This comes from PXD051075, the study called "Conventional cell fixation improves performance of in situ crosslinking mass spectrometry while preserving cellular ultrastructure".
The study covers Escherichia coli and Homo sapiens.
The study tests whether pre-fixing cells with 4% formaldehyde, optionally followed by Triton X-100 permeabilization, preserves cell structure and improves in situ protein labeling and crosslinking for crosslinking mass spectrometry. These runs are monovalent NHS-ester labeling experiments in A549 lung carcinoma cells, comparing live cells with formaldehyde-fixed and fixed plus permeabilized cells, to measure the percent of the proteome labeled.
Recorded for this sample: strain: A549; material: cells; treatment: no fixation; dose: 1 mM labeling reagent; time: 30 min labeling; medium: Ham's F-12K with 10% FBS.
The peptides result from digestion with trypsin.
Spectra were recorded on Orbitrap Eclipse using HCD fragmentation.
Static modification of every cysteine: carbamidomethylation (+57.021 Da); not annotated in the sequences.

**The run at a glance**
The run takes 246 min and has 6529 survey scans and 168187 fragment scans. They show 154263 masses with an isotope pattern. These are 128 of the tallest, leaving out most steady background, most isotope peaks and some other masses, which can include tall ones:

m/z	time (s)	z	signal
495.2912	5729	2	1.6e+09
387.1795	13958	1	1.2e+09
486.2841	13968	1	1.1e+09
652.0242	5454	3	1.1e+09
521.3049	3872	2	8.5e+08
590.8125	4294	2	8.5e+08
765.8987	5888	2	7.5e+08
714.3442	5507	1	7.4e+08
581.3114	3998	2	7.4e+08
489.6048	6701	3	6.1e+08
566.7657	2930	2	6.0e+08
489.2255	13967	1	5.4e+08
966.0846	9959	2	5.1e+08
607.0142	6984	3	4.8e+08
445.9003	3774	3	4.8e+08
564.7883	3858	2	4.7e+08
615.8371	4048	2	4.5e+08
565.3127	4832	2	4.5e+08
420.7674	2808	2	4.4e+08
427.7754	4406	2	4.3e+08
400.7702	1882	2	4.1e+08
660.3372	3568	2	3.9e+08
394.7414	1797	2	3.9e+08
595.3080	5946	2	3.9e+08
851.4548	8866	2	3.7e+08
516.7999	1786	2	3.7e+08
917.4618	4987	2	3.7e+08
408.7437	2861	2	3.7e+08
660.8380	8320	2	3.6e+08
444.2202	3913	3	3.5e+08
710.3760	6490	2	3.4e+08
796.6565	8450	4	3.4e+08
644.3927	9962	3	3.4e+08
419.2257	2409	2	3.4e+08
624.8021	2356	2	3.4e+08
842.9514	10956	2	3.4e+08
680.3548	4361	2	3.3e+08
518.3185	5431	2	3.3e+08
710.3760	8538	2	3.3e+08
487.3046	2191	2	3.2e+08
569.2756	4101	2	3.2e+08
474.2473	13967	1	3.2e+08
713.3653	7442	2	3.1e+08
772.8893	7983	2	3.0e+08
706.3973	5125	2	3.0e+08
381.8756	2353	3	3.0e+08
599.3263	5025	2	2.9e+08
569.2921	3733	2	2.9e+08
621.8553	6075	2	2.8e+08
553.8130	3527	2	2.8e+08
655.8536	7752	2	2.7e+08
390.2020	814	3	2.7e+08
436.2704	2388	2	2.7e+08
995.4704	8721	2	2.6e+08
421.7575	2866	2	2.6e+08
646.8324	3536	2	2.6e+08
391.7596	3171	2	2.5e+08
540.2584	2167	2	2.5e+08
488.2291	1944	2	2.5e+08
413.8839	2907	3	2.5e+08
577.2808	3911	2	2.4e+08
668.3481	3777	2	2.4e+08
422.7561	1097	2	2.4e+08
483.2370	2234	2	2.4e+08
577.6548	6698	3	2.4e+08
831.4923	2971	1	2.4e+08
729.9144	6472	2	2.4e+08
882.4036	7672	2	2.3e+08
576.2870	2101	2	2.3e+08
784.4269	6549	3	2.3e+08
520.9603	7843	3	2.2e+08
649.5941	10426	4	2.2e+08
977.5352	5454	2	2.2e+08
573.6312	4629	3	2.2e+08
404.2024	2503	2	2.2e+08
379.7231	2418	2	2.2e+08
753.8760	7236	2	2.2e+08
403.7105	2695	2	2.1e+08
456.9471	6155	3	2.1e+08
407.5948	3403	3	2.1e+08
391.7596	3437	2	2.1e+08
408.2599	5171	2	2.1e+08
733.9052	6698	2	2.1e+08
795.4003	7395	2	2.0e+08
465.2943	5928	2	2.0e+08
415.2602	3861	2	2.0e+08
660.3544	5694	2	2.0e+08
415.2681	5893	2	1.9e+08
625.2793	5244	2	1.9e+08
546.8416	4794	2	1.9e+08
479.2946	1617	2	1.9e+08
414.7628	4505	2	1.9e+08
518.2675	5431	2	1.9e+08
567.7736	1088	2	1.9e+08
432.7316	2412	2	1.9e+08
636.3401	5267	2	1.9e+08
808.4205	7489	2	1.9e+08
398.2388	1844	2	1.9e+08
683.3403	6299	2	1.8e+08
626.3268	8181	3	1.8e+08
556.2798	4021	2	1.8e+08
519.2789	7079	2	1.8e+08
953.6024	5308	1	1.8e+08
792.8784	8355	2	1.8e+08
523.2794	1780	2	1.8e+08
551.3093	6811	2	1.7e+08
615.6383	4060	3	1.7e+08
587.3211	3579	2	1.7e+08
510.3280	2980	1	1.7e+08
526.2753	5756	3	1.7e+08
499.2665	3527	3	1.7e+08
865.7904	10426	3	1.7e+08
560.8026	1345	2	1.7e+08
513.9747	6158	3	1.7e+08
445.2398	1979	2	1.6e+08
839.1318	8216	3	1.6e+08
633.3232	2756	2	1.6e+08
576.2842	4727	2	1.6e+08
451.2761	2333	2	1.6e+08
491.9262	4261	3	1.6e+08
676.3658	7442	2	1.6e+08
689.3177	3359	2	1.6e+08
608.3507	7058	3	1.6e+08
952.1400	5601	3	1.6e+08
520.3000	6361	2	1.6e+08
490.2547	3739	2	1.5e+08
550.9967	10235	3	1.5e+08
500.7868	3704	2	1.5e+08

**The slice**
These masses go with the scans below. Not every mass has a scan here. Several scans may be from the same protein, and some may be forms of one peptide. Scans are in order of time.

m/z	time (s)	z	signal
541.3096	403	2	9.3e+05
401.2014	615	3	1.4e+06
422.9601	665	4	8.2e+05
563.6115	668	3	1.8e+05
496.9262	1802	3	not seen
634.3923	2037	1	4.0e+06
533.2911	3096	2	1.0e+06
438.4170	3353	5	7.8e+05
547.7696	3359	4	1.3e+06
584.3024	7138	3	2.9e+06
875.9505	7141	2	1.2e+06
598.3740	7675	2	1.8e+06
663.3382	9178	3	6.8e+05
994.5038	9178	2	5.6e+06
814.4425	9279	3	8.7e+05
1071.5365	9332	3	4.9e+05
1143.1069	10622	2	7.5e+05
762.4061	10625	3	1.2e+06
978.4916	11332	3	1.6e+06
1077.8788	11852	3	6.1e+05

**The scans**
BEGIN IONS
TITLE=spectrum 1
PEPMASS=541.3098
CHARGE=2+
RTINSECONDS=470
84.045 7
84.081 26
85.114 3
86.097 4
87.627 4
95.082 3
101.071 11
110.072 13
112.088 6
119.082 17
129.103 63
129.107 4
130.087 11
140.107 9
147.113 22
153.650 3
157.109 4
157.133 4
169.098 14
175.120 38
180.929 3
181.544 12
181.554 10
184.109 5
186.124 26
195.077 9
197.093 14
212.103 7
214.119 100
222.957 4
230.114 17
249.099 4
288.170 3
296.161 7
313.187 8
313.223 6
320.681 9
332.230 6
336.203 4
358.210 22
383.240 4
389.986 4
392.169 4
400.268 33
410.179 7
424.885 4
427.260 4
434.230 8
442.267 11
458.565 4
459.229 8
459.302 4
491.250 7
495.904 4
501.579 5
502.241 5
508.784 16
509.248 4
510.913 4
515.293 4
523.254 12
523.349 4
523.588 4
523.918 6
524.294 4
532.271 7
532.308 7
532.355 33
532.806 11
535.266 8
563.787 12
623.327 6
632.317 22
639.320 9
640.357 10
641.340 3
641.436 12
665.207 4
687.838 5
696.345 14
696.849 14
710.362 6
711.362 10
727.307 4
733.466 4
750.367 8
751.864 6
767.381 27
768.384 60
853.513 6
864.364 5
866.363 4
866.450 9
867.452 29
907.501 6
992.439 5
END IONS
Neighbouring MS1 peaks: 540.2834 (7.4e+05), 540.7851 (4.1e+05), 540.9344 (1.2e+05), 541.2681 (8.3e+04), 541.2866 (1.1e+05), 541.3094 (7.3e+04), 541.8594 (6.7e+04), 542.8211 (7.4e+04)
Sequence: no peptide assigned
A peptide near this m/z would explain some peaks: VNVGAGSHPNK [z=2] - y1 147.11, b2 214.12, b3 313.19, y3 358.21, y6 639.32, y7 710.36, y8 767.38, y9 866.45

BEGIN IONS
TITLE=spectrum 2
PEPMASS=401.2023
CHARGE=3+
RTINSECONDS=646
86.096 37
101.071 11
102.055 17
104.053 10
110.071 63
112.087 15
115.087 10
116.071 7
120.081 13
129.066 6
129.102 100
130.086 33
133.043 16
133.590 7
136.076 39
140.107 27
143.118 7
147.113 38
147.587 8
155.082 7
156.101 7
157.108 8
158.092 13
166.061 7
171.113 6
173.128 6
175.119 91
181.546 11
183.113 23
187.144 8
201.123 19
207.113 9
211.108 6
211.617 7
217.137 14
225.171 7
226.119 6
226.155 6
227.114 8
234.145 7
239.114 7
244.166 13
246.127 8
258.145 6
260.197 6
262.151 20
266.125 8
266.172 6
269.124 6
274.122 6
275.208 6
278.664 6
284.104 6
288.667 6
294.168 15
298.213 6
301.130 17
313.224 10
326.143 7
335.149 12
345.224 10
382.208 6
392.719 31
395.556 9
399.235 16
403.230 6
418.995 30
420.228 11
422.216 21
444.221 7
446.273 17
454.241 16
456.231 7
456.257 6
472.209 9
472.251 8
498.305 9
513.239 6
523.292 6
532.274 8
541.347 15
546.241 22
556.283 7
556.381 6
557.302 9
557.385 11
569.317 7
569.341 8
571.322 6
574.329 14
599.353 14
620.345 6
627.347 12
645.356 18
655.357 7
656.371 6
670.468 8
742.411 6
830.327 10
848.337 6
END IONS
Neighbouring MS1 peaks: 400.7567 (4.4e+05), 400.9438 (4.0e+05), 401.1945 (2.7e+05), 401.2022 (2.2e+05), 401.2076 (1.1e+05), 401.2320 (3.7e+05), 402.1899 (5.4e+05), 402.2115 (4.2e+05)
Sequence: RHQCSICLK, near certain, 99%
Source protein: Zinc finger protein 579 (ZNF579, Q8NAF0)
Ions assigned:
mz,ion
147.11,y1
260.20,y2
420.23,y3
620.35,y5
294.17,b2
147.59,b2^2
211.62,b3^2
335.15,b5^2
129.10,y1-H2O
130.09,y1-NH3
326.14,b5-H2O^2
266.17,a2
86.10,L/I immonium
101.07,Q immonium
110.07,H immonium
112.09,R-NH3 immonium
133.04,C(cam) immonium

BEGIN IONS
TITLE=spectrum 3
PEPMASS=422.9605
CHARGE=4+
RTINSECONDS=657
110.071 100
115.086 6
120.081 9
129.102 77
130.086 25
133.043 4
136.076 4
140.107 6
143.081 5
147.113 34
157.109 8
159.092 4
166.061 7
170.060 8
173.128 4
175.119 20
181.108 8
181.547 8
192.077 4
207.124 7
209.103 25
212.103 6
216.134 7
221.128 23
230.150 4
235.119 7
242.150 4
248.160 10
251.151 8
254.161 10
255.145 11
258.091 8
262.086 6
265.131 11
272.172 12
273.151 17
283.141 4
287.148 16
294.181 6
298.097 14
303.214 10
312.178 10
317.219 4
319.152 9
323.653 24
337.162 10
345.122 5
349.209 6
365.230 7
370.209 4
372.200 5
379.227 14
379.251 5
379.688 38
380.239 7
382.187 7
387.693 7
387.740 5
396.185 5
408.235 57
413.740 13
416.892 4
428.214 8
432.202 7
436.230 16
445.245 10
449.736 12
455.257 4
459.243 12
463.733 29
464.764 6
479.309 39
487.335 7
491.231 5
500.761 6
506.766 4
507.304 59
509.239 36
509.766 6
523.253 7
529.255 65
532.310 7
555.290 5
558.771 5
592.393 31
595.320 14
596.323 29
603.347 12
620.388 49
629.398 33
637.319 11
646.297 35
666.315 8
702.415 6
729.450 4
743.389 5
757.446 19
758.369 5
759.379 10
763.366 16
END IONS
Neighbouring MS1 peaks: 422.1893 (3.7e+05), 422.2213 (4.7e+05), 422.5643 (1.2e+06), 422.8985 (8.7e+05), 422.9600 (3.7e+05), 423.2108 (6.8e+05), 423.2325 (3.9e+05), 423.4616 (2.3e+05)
Sequence: HAQVHAGGPAPHPCPR, near certain, 99%
Source protein: Zinc finger protein 579 (ZNF579, Q8NAF0)
Ions assigned:
mz,ion
175.12,y1
272.17,y2
432.20,y3
529.26,y4
265.13,y4^2
666.32,y5
763.37,y6
382.19,y6^2
523.25,y10^2
558.77,y11^2
209.10,b2
337.16,b3
436.23,b4
287.15,b5^2
758.37,b8
379.69,b8^2
428.21,b9^2
463.73,b10^2
157.11,y1-H2O
255.15,y2-NH3
319.15,b3-H2O
181.11,a2
212.10,int GGP
283.14,int AGGP
110.07,H immonium
133.04,C(cam) immonium
Another precursor seems to contribute: RPPGVLHCTTK [z=3] - y1 147.11, y2 248.16, b2 254.16, y3 349.21, b4 408.24, b5 507.30, y4 509.24, b6 620.39, y5 646.30, b7 757.45, y6 759.38

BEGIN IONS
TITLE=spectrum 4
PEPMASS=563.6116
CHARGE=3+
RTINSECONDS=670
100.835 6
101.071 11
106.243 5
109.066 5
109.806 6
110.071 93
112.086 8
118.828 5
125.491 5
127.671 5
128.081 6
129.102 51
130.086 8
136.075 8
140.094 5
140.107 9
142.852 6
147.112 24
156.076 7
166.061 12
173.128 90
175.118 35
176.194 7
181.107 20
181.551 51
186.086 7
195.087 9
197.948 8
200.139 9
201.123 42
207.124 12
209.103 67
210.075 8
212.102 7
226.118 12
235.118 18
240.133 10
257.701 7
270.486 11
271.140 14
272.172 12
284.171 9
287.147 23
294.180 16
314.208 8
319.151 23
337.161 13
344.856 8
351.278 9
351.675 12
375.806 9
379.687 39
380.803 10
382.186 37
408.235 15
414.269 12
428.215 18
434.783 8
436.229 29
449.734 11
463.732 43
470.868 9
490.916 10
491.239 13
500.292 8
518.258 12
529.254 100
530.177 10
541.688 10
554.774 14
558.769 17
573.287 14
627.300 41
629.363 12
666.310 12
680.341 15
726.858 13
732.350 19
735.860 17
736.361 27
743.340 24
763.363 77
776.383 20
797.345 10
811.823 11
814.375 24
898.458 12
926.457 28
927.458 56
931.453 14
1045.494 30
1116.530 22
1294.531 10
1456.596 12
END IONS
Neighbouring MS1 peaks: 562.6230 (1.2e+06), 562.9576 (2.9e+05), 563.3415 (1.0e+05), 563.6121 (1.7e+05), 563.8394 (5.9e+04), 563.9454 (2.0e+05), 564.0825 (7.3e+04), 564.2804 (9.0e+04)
Same neutral mass as scan 3, at another charge and at about the same time. Recurring here: scan 3's b10^2, y1, y2, y4, y5, y6, y6^2 and y11^2.
Sequence: HAQVHAGGPAPHPCPR, near certain, 99%
Source protein: Zinc finger protein 579 (ZNF579, Q8NAF0)
Ions assigned:
mz,ion
175.12,y1
272.17,y2
529.25,y4
666.31,y5
763.36,y6
382.19,y6^2
931.45,y8
1045.49,y10
1116.53,y11
558.77,y11^2
627.30,y12^2
776.38,y15^2
209.10,b2
337.16,b3
436.23,b4
573.29,b5
287.15,b5^2
379.69,b8^2
428.22,b9^2
926.46,b10
463.73,b10^2
732.35,y14-NH3^2
319.15,b3-H2O
181.11,a2
408.24,a4
898.46,a10
186.09,int AGG
207.12,int PH-CO
212.10,int GGP
226.12,int GPA
235.12,int PH
101.07,Q immonium
110.07,H immonium
112.09,R-NH3 immonium

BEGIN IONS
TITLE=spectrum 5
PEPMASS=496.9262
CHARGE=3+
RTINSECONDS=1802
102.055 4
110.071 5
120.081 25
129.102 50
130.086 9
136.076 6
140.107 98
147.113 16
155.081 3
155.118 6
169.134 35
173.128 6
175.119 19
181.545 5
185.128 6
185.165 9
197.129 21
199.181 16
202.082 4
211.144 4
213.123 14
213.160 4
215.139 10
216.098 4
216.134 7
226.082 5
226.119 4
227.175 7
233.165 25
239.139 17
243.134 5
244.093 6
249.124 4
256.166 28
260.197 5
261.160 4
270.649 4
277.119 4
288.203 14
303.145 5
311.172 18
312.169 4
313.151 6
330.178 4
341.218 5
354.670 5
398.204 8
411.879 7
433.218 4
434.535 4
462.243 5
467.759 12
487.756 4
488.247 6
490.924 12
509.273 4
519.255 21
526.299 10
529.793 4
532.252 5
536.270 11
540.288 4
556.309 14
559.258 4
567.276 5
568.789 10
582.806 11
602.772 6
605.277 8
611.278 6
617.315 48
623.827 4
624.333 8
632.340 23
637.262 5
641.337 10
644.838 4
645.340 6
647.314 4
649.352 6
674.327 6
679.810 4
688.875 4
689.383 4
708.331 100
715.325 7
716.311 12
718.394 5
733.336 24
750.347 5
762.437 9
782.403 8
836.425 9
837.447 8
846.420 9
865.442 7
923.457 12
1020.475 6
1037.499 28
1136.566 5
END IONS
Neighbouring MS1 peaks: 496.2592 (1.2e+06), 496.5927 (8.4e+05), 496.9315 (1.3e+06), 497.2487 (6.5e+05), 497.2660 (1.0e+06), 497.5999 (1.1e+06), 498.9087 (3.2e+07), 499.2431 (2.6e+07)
Sequence: AK[Propionyl]PVNSKPDSAYR, very likely, 90%
Source protein: Fatty acid CoA ligase Acsl3 (ACSL3, O95573)
Ions assigned:
mz,ion
175.12,y1
611.28,y5
708.33,y6
354.67,y6^2
836.43,y7
923.46,y8
1037.50,y9
519.26,y9^2
1136.57,y10
568.79,y10^2
617.32,y11^2
411.88,y11^3
256.17,b2
1020.48,y9-NH3
239.14,b2-NH3
490.92,precursor-H2O^3
311.17,int PVN
312.17,int NSK-H2O
330.18,int NSK
398.20,int PVNS
526.30,int PVNSK
136.08,Y immonium

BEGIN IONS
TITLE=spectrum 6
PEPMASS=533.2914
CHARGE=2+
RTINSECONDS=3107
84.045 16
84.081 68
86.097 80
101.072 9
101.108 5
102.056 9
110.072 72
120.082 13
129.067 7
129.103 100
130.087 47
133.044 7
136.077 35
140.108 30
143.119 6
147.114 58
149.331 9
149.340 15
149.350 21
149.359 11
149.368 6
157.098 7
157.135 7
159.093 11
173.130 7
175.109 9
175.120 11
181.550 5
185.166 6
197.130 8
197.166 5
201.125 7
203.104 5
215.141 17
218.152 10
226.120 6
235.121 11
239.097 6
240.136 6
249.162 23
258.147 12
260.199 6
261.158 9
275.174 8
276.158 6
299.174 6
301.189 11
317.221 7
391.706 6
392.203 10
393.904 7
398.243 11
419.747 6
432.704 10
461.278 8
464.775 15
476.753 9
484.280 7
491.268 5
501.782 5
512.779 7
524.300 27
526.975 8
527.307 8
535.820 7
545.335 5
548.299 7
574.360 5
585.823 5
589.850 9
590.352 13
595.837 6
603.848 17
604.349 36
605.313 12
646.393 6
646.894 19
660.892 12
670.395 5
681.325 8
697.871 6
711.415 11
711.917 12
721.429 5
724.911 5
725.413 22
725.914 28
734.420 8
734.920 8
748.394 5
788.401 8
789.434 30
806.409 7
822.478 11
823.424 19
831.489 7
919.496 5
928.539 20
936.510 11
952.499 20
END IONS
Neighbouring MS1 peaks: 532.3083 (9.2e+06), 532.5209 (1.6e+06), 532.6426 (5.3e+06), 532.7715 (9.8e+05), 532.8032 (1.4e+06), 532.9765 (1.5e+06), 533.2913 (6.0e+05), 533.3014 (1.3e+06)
Sequence: IYK[Propionyl]NVMNK, very likely, 90%
Source protein: Fatty acid CoA ligase Acsl3 (ACSL3, O95573)
Ions assigned:
mz,ion
147.11,y1
261.16,y2
392.20,y3
491.27,y4
605.31,y5
789.43,y6
952.50,y7
476.75,y7^2
461.28,b3
129.10,y1-H2O
130.09,y1-NH3
788.40,b6-NH3
249.16,a2
398.24,int K[Propionyl]NV
84.08,K-NH3 immonium
86.10,L/I immonium
101.11,K immonium
136.08,Y immonium

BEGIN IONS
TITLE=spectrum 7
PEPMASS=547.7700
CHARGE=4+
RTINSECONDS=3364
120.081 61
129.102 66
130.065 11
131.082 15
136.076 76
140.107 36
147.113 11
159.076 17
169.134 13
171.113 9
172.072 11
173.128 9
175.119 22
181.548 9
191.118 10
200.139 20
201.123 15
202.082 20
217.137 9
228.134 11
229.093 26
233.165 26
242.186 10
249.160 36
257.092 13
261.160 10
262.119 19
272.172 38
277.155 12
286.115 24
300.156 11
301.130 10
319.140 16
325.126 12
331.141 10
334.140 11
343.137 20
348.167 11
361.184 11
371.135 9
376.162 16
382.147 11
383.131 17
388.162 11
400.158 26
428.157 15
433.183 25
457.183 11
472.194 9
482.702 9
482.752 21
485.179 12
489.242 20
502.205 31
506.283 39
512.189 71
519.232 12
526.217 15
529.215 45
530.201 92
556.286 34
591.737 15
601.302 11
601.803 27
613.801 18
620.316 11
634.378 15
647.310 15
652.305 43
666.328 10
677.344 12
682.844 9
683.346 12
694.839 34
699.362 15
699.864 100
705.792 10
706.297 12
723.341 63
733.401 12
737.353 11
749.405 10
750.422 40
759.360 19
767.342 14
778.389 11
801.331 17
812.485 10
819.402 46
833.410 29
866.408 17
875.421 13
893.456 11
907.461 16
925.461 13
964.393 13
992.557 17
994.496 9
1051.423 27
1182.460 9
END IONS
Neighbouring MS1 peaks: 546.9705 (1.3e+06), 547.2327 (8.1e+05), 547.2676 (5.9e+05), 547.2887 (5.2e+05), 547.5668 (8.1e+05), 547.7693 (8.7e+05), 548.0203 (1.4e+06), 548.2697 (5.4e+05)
Sequence: LKNWEEGGYFNTDKPHPR, near certain, 99%
Source protein: Fatty acid CoA ligase Acsl3 (ACSL3, O95573)
Ions assigned:
mz,ion
175.12,y1
272.17,y2
506.28,y4
634.38,y5
749.41,y6
482.75,y8^2
556.29,y9^2
666.33,y11^2
694.84,y12^2
759.36,y13^2
242.19,b2
120.08,F immonium
136.08,Y immonium

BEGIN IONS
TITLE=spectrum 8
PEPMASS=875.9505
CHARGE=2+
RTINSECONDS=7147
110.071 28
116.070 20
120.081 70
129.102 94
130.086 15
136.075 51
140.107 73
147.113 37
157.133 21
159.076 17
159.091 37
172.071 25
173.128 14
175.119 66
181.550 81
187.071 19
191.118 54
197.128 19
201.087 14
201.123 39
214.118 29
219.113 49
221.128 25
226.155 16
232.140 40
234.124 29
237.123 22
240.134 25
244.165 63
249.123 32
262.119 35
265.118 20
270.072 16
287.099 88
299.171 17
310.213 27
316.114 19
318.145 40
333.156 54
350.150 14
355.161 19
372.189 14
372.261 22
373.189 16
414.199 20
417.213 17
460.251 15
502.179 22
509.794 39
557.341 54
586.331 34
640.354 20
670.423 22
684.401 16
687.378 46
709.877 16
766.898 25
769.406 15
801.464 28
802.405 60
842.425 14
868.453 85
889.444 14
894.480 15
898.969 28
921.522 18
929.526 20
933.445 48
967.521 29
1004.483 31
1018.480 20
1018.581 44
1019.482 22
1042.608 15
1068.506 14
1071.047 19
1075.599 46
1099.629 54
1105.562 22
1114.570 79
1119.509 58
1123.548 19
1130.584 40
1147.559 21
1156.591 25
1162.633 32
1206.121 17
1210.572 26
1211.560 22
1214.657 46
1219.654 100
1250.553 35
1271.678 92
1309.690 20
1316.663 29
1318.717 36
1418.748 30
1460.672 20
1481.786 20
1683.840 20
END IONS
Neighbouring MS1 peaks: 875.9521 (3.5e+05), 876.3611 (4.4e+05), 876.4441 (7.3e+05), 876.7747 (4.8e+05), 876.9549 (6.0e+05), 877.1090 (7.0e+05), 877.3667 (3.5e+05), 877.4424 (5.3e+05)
Sequence: AFNFGN[Deamidated]GLQMLGQKPK, near certain, 99%
Source protein: Fatty acid CoA ligase Acsl3 (ACSL3, O95573)
Ions assigned:
mz,ion
147.11,y1
244.17,y2
372.26,y3
557.34,y5
670.42,y6
801.46,y7
929.53,y8
1042.61,y9
1099.63,y10
1214.66,y11
1271.68,y12
1418.75,y13
709.88,y13^2
766.90,y14^2
219.11,b2
333.16,b3
129.10,y1-H2O
130.09,y1-NH3
226.16,y2-H2O
191.12,a2
299.17,int GLQ
373.19,int LQM
414.20,int N[Deamidated]GLQ
120.08,F immonium

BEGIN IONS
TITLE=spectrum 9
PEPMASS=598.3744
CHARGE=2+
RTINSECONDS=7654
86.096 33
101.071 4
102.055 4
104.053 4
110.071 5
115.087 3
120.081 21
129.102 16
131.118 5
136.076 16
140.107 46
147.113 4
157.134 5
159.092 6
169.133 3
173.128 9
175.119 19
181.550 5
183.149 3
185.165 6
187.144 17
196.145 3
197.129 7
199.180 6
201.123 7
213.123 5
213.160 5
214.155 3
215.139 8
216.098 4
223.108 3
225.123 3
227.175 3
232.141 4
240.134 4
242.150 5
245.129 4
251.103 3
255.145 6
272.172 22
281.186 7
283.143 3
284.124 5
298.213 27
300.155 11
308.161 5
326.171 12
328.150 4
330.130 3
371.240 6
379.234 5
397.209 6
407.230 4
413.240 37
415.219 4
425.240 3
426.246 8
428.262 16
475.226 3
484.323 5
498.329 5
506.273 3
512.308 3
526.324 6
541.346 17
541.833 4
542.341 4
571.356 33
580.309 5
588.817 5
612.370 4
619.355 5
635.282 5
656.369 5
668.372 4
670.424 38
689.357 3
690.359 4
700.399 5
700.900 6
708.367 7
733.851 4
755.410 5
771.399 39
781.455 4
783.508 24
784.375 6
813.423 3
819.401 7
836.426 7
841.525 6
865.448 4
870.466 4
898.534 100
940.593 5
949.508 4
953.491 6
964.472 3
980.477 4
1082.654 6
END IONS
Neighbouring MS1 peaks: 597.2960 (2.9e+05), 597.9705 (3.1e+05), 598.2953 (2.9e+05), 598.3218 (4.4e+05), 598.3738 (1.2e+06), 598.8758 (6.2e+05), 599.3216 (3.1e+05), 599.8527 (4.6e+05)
Sequence: LK[Propionyl]DIVSLVPR, very likely, 90%
Source protein: Fatty acid CoA ligase Acsl3 (ACSL3, O95573)
Ions assigned:
mz,ion
175.12,y1
272.17,y2
371.24,y3
484.32,y4
571.36,y5
670.42,y6
783.51,y7
898.53,y8
1082.65,y9
541.83,y9^2
298.21,b2
413.24,b3
526.32,b4
255.15,y2-NH3
281.19,b2-NH3
498.33,a4
169.13,int VP-CO
173.13,int SL-CO
185.17,int IV-CO
197.13,int VP
201.12,int SL
213.16,int IV
300.16,int K[Propionyl]D
415.22,int DIVS
512.31,int K[Propionyl]DIV
86.10,L/I immonium

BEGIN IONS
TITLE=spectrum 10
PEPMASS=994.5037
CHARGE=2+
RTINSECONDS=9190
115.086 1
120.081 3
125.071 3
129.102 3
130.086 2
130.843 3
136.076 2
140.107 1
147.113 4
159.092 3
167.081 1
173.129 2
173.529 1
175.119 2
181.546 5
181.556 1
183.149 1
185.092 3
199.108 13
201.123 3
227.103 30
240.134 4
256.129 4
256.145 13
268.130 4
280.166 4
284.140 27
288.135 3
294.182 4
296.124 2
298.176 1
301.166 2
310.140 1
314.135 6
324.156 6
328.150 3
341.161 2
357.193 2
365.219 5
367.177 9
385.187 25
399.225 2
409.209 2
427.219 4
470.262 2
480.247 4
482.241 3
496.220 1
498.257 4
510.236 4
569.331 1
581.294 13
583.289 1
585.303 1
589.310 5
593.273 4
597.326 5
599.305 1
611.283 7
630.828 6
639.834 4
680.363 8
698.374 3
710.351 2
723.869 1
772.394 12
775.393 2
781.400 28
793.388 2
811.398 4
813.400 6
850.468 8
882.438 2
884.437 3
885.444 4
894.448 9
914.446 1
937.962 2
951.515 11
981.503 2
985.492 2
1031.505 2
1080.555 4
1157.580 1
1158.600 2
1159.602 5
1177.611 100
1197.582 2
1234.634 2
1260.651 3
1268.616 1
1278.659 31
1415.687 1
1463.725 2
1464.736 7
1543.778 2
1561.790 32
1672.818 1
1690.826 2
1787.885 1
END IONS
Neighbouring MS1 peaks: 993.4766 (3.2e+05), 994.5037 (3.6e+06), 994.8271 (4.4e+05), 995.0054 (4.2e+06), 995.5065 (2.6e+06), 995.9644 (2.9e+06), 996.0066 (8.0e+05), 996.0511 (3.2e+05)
Sequence: LSPEPWTPETGLVTDAFK, near certain, 99%
Source protein: Fatty acid CoA ligase Acsl3 (ACSL3, O95573) (or a close relative)
Ions assigned:
mz,ion
147.11,y1
294.18,y2
365.22,y3
480.25,y4
581.29,y5
680.36,y6
850.47,y8
951.52,y9
1080.56,y10
1177.61,y11
589.31,y11^2
1278.66,y12
639.83,y12^2
1464.74,y13
1561.79,y14
781.40,y14^2
1690.83,y15
1787.89,y16
894.45,y16^2
937.96,y17^2
201.12,b2
298.18,b3
427.22,b4
710.35,b6
811.40,b7
129.10,y1-H2O
130.09,y1-NH3
1159.60,y11-H2O
1260.65,y12-H2O
630.83,y12-H2O^2
723.87,y13-H2O^2
1543.78,y14-H2O
772.39,y14-H2O^2
1672.82,y15-H2O
885.44,y16-H2O^2
280.17,b3-H2O
409.21,b4-H2O
793.39,b7-H2O
173.13,a2
399.23,a4
985.49,precursor-H2O^2
167.08,int SP-H2O
185.09,int SP
199.11,int TP
227.10,int PE
256.15,int PW-CO
284.14,int PW
288.14,int WT
296.12,int SPE-H2O
310.14,int TPE-H2O
314.14,int SPE
324.16,int PEP
328.15,int TPE
367.18,int PWT-H2O
385.19,int PWT
482.24,int PWTP
498.26,int PETGL
510.24,int PEPW
597.33,int PETGLV
611.28,int PEPWT
120.08,F immonium
159.09,W immonium

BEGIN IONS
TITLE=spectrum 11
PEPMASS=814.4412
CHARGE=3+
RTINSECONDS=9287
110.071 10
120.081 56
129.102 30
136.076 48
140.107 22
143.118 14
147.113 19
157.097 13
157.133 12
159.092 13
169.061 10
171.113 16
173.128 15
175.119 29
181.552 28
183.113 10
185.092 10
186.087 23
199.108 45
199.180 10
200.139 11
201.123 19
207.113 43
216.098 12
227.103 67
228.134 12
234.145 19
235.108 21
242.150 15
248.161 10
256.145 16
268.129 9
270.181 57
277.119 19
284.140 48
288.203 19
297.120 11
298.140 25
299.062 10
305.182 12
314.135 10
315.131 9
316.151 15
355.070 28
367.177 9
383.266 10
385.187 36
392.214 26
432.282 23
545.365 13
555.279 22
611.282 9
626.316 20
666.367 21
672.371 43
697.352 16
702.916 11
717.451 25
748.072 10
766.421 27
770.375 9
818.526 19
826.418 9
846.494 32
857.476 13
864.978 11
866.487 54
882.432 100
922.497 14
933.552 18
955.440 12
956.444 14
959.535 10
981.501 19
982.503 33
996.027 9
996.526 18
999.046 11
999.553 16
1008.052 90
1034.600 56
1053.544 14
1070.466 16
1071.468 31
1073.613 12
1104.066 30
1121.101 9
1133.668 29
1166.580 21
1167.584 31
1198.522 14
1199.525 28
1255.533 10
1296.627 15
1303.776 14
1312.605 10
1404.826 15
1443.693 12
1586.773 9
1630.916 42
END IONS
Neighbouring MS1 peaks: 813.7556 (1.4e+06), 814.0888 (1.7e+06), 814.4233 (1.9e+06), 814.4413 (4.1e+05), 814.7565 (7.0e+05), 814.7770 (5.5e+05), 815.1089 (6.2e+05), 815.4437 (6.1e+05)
Sequence: LSPEPWTPETGLVTDAFKLK[Propionyl]R, toss-up, 45% / LSPEPWTPETGLVTDAFK[Propionyl]LKR, toss-up, 40% / another sequence or form, long shot, 15%
The site of the modification is ambiguous.
Source protein: Fatty acid CoA ligase Acsl3 (ACSL3, O95573) (or a close relative)
Ions assigned, taking the likeliest candidate:
mz,ion
175.12,y1
818.53,y6
933.55,y7
1034.60,y8
1133.67,y9
1303.78,y11
1404.83,y12
702.92,y12^2
1630.92,y14
866.49,y15^2
959.54,y16^2
1008.05,y17^2
1121.10,y19^2
201.12,b2
857.48,y15-H2O^2
999.05,y17-H2O^2
183.11,b2-H2O
173.13,a2
270.18,a3
298.14,int VTD-H2O
314.14,int SPE
316.15,int VTD
367.18,int PWT-H2O
385.19,int PWT
611.28,int PEPWT
120.08,F immonium
159.09,W immonium
999.55,y17-H2O^2 isotope

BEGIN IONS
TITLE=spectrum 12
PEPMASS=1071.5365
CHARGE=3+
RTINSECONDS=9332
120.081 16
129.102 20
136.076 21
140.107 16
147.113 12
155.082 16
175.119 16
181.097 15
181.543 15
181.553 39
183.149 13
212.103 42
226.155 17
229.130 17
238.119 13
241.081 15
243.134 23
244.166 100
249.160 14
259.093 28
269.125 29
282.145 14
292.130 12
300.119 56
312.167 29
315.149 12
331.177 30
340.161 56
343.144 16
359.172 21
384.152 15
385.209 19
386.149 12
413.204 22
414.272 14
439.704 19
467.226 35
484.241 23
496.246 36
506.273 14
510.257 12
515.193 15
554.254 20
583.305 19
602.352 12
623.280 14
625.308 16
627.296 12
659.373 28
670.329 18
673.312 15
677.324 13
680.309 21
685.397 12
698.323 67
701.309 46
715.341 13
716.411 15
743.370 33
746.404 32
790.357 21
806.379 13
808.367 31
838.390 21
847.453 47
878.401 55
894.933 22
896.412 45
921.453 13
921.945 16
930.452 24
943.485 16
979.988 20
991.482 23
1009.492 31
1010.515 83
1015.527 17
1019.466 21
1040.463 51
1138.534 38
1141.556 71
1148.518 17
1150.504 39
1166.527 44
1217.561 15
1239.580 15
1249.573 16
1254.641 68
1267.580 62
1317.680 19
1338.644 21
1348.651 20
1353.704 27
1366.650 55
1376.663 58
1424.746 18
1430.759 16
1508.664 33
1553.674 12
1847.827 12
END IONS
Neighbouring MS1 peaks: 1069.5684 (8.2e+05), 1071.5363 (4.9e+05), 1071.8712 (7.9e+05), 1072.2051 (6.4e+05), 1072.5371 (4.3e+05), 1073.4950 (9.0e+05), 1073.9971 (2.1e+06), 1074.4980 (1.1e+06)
Sequence: ASMENQPHSK[Propionyl]PLPSDIAVIMYTSGSTGLPK, very likely, 90%
Source protein: Fatty acid CoA ligase Acsl3 (ACSL3, O95573)
Ions assigned:
mz,ion
147.11,y1
244.17,y2
414.27,y4
602.35,y6
659.37,y7
746.40,y8
847.45,y9
1010.52,y10
1141.56,y11
1254.64,y12
1353.70,y13
1424.75,y14
1166.53,b10
1376.66,b12
838.39,b15^2
894.93,b16^2
930.45,b17^2
979.99,b18^2
129.10,y1-H2O
226.16,y2-H2O
249.16,y5-H2O^2
1015.53,y20-NH3^2
515.19,b5-H2O
1148.52,b10-H2O
921.45,b17-H2O^2
921.95,b17-NH3^2
1138.53,a10
300.12,int PSD
340.16,int NQP
413.20,int LPSD
484.24,int PSDIA
506.27,int PHSK[Propionyl]
510.26,int PLPSD
583.31,int PSDIAV
716.41,int PHSK[Propionyl]PL
136.08,Y immonium

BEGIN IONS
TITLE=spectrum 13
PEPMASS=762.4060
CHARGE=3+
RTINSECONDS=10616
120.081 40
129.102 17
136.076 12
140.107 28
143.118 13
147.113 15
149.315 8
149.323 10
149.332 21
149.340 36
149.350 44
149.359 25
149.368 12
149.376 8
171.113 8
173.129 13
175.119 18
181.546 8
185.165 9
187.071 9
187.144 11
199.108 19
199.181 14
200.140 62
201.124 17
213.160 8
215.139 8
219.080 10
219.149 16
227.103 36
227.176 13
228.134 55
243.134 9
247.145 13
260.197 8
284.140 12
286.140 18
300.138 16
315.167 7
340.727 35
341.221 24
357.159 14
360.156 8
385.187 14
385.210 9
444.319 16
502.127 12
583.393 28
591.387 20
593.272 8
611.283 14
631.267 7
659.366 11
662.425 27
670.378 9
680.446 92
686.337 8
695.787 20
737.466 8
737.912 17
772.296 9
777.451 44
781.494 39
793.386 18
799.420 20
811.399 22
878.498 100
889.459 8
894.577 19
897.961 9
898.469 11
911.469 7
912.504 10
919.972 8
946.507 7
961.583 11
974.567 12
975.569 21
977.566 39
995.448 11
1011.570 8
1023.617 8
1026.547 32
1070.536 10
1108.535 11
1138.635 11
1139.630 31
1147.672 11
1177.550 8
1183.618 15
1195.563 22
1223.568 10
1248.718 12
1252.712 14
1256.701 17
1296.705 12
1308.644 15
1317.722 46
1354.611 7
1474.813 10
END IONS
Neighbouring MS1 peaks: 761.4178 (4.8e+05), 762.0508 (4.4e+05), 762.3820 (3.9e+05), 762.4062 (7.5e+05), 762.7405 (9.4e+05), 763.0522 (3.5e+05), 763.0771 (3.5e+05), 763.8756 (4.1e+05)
Compared with scan 10, this peptide measures about 297.20 Da heavier. Shared peaks include that scan's b2, b7 and y1. Moved by the same mass: scan 10's y2 to 591.39 (y4 here), y3 to 662.43 (y5 here), y4 to 777.45 (y6 here), y5 to 878.50 (y7 here), y6 to 977.57 (y8 here).
Sequence: LSPEPWTPETGLVTDAFK[Propionyl]LK, very likely, 90%
Source protein: Fatty acid CoA ligase Acsl3 (ACSL3, O95573) (or a close relative)
Ions assigned:
mz,ion
147.11,y1
260.20,y2
444.32,y3
591.39,y4
662.43,y5
777.45,y6
878.50,y7
977.57,y8
1147.67,y10
1248.72,y11
1474.81,y13
737.91,y13^2
201.12,b2
811.40,b7
1195.56,b11
1308.64,b12
129.10,y1-H2O
793.39,b7-H2O
1177.55,b11-H2O
173.13,a2
385.19,int PWT
611.28,int PEPWT
120.08,F immonium

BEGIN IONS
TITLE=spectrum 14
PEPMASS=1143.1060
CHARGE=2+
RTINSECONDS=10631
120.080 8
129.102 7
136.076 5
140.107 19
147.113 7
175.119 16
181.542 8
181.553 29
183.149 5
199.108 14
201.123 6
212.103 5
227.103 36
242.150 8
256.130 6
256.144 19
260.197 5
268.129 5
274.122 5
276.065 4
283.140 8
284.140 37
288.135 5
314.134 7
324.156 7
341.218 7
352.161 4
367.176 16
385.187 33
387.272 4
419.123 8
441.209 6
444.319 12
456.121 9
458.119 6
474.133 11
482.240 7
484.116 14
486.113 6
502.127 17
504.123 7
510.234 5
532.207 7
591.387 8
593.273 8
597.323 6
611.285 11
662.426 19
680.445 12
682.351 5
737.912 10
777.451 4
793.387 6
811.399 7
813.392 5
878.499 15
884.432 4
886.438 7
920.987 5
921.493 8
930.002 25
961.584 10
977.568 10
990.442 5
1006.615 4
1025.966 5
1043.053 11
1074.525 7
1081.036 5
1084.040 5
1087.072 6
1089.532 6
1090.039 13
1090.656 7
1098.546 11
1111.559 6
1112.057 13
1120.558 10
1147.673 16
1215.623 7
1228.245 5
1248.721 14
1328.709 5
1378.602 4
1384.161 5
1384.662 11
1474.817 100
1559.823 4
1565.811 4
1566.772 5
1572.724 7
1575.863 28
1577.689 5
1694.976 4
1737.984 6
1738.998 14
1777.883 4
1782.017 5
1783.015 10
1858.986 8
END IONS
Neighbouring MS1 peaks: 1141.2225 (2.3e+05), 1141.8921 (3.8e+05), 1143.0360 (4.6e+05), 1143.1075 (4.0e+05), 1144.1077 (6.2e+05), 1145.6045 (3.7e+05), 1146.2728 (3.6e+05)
The same neutral mass as scan 13, at another charge and at about the same time. The peaks in common include scan 13's y5, y6, y7, y8, y10, y11, y13 and y13^2.
Sequence: LSPEPWTPETGLVTDAFK[Propionyl]LK, very likely, 90%
Source protein: Fatty acid CoA ligase Acsl3 (ACSL3, O95573) (or a close relative)
Ions assigned:
mz,ion
147.11,y1
260.20,y2
444.32,y3
591.39,y4
662.43,y5
777.45,y6
878.50,y7
977.57,y8
1090.66,y9
1147.67,y10
1248.72,y11
1474.82,y13
737.91,y13^2
1575.86,y14
1858.99,y16
930.00,y16^2
1043.05,y18^2
201.12,b2
811.40,b7
129.10,y1-H2O
921.49,y16-NH3^2
793.39,b7-H2O
314.13,int SPE
324.16,int PEP
367.18,int PWT-H2O
385.19,int PWT
482.24,int PWTP
510.23,int PEPW
597.32,int PETGLV
611.29,int PEPWT
120.08,F immonium

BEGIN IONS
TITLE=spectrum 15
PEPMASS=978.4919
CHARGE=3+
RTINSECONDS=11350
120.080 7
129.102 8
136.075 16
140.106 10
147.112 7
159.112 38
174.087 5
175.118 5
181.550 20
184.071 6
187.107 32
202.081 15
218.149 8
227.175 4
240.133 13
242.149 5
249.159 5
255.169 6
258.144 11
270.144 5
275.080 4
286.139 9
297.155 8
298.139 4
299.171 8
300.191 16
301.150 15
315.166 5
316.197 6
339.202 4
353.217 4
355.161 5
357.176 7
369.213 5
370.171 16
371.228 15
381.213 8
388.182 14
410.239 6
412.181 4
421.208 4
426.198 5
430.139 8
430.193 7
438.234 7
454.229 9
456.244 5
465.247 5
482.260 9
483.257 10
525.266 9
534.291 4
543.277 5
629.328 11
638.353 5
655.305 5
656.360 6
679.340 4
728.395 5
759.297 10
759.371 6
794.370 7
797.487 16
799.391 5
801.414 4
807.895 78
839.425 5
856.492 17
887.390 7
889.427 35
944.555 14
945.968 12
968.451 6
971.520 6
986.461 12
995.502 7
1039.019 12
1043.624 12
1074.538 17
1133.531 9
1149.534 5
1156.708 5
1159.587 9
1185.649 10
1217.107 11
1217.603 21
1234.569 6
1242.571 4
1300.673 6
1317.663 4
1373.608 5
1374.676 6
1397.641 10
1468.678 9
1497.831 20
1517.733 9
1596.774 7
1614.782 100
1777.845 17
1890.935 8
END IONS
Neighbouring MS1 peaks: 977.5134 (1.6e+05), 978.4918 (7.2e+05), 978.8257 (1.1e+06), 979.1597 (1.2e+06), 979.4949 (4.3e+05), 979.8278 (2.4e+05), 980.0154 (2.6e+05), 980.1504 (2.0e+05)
Sequence: SVNSLDGLASVLYPGCDTLDKVFTYAK, near certain, 99%
Source protein: Fatty acid CoA ligase Acsl3 (ACSL3, O95573)
Ions assigned:
mz,ion
147.11,y1
218.15,y2
381.21,y3
482.26,y4
629.33,y5
315.17,y5^2
728.40,y6
856.49,y7
971.52,y8
1185.65,y10
1300.67,y11
1517.73,y13
759.37,y13^2
1614.78,y14
807.90,y14^2
1777.85,y15
889.43,y15^2
1890.94,y16
945.97,y16^2
995.50,y17^2
1039.02,y18^2
1074.54,y19^2
1159.59,y21^2
1217.11,y22^2
187.11,b2
301.15,b3
388.18,b4
129.10,y1-H2O
534.29,y9-NH3^2
1596.77,y14-H2O
370.17,b4-H2O
483.26,b5-H2O
655.31,b7-H2O
839.43,b9-H2O
1217.60,b23-H2O^2
159.11,a2
174.09,int NS-CO
184.07,int NS-H2O
202.08,int NS
240.13,int ASV-H2O
242.15,int GLA
258.14,int ASV
286.14,int LDG
300.19,int SVL
357.18,int DGLA
371.23,int LASV
430.14,int PGCD
430.19,int NSLD
120.08,F immonium
136.08,Y immonium
Another precursor seems to contribute: AINCPEDIVFPALDILR [z=2] - y1 175.12, b3 299.17, y7 797.49, y8 944.56, y9 1043.62, y10 1156.71, y13 1497.83

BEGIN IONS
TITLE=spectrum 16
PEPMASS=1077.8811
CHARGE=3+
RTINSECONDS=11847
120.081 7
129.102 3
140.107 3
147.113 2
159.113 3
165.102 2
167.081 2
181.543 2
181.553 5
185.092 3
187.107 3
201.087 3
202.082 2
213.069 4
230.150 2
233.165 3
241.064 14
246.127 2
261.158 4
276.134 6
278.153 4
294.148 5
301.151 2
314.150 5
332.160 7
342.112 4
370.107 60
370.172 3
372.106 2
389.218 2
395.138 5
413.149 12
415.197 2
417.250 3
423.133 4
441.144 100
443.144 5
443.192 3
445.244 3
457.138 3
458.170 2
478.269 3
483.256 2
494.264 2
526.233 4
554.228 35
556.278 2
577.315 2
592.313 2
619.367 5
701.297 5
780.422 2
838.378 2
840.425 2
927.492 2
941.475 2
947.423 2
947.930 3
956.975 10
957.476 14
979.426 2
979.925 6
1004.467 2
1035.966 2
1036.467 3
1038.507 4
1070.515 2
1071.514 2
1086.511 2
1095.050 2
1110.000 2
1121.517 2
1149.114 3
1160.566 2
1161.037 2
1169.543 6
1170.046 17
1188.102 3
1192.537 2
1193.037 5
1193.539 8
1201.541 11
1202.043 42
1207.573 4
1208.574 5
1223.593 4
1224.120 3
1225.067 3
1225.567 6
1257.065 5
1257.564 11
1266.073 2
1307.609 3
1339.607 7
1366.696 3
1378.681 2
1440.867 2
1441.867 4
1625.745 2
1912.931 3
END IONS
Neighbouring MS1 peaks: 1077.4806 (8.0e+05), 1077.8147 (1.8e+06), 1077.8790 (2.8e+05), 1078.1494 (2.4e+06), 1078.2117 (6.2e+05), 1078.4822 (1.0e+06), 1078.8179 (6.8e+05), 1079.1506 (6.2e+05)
Sequence: SVNSLDGLASVLYPGCDTLDKVFTYAKNK[Propionyl], long shot, 20% / SVNSLDGLASVLYPGCDTLDKVFTYAK[Propionyl]NK, long shot, 15% / another sequence or form, likely, 65%
The site of the modification is ambiguous.
Source protein: Fatty acid CoA ligase Acsl3 (ACSL3, O95573), if the peptide is right
Ions assigned, taking the likeliest candidate:
mz,ion
780.42,y6
927.49,y7
1912.93,y16
956.98,y16^2
1038.51,y17^2
1095.05,y18^2
1188.10,y20^2
187.11,b2
301.15,b3
370.17,b4-H2O
483.26,b5-H2O
159.11,a2
120.08,F immonium
957.48,y16^2 isotope

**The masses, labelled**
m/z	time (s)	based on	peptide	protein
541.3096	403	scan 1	unassigned	-
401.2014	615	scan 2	RHQCSICLK	ZNF579
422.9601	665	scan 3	HAQVHAGGPAPHPCPR	ZNF579
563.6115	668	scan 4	HAQVHAGGPAPHPCPR	ZNF579
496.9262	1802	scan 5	AK[Propionyl]PVNSKPDSAYR	ACSL3
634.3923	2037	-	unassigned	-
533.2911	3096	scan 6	IYK[Propionyl]NVMNK	ACSL3
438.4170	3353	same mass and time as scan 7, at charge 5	LKNWEEGGYFNTDKPHPR	ACSL3
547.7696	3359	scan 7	LKNWEEGGYFNTDKPHPR	ACSL3
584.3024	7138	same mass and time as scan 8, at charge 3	AFNFGN[Deamidated]GLQMLGQKPK	ACSL3
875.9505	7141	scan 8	AFNFGN[Deamidated]GLQMLGQKPK	ACSL3
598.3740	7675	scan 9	LK[Propionyl]DIVSLVPR	ACSL3
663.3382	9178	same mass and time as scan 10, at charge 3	LSPEPWTPETGLVTDAFK	ACSL3 (or a close relative)
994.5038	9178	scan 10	LSPEPWTPETGLVTDAFK	ACSL3 (or a close relative)
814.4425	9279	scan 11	LSPEPWTPETGLVTDAFKLK[Propionyl]R (site uncertain)	ACSL3 (or a close relative)
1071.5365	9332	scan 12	ASMENQPHSK[Propionyl]PLPSDIAVIMYTSGSTGLPK	ACSL3
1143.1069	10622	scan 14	LSPEPWTPETGLVTDAFK[Propionyl]LK	ACSL3 (or a close relative)
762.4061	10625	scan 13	LSPEPWTPETGLVTDAFK[Propionyl]LK	ACSL3 (or a close relative)
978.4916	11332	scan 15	SVNSLDGLASVLYPGCDTLDKVFTYAK	ACSL3
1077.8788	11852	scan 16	SVNSLDGLASVLYPGCDTLDKVFTYAKNK[Propionyl] (only a guess)	ACSL3, if the peptide is right

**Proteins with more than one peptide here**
- Scans 2, 3 and 4: 2 peptides of Zinc finger protein 579 (ZNF579, Q8NAF0). These scans cover residues 269-277 and 430-445 of its 562 residues.
- Scans 5, 6, 7, 8, 9, 10, 11, 12, 13, 14 and 15: 10 peptides of Fatty acid CoA ligase Acsl3 (ACSL3, O95573). These scans cover residues 57-96, 144-159, 221-230, 266-295, 390-397, 508-525 and 682-702 of its 720 residues. 3 of the peptides could also come from a close relative. Scan 16 may belong here too.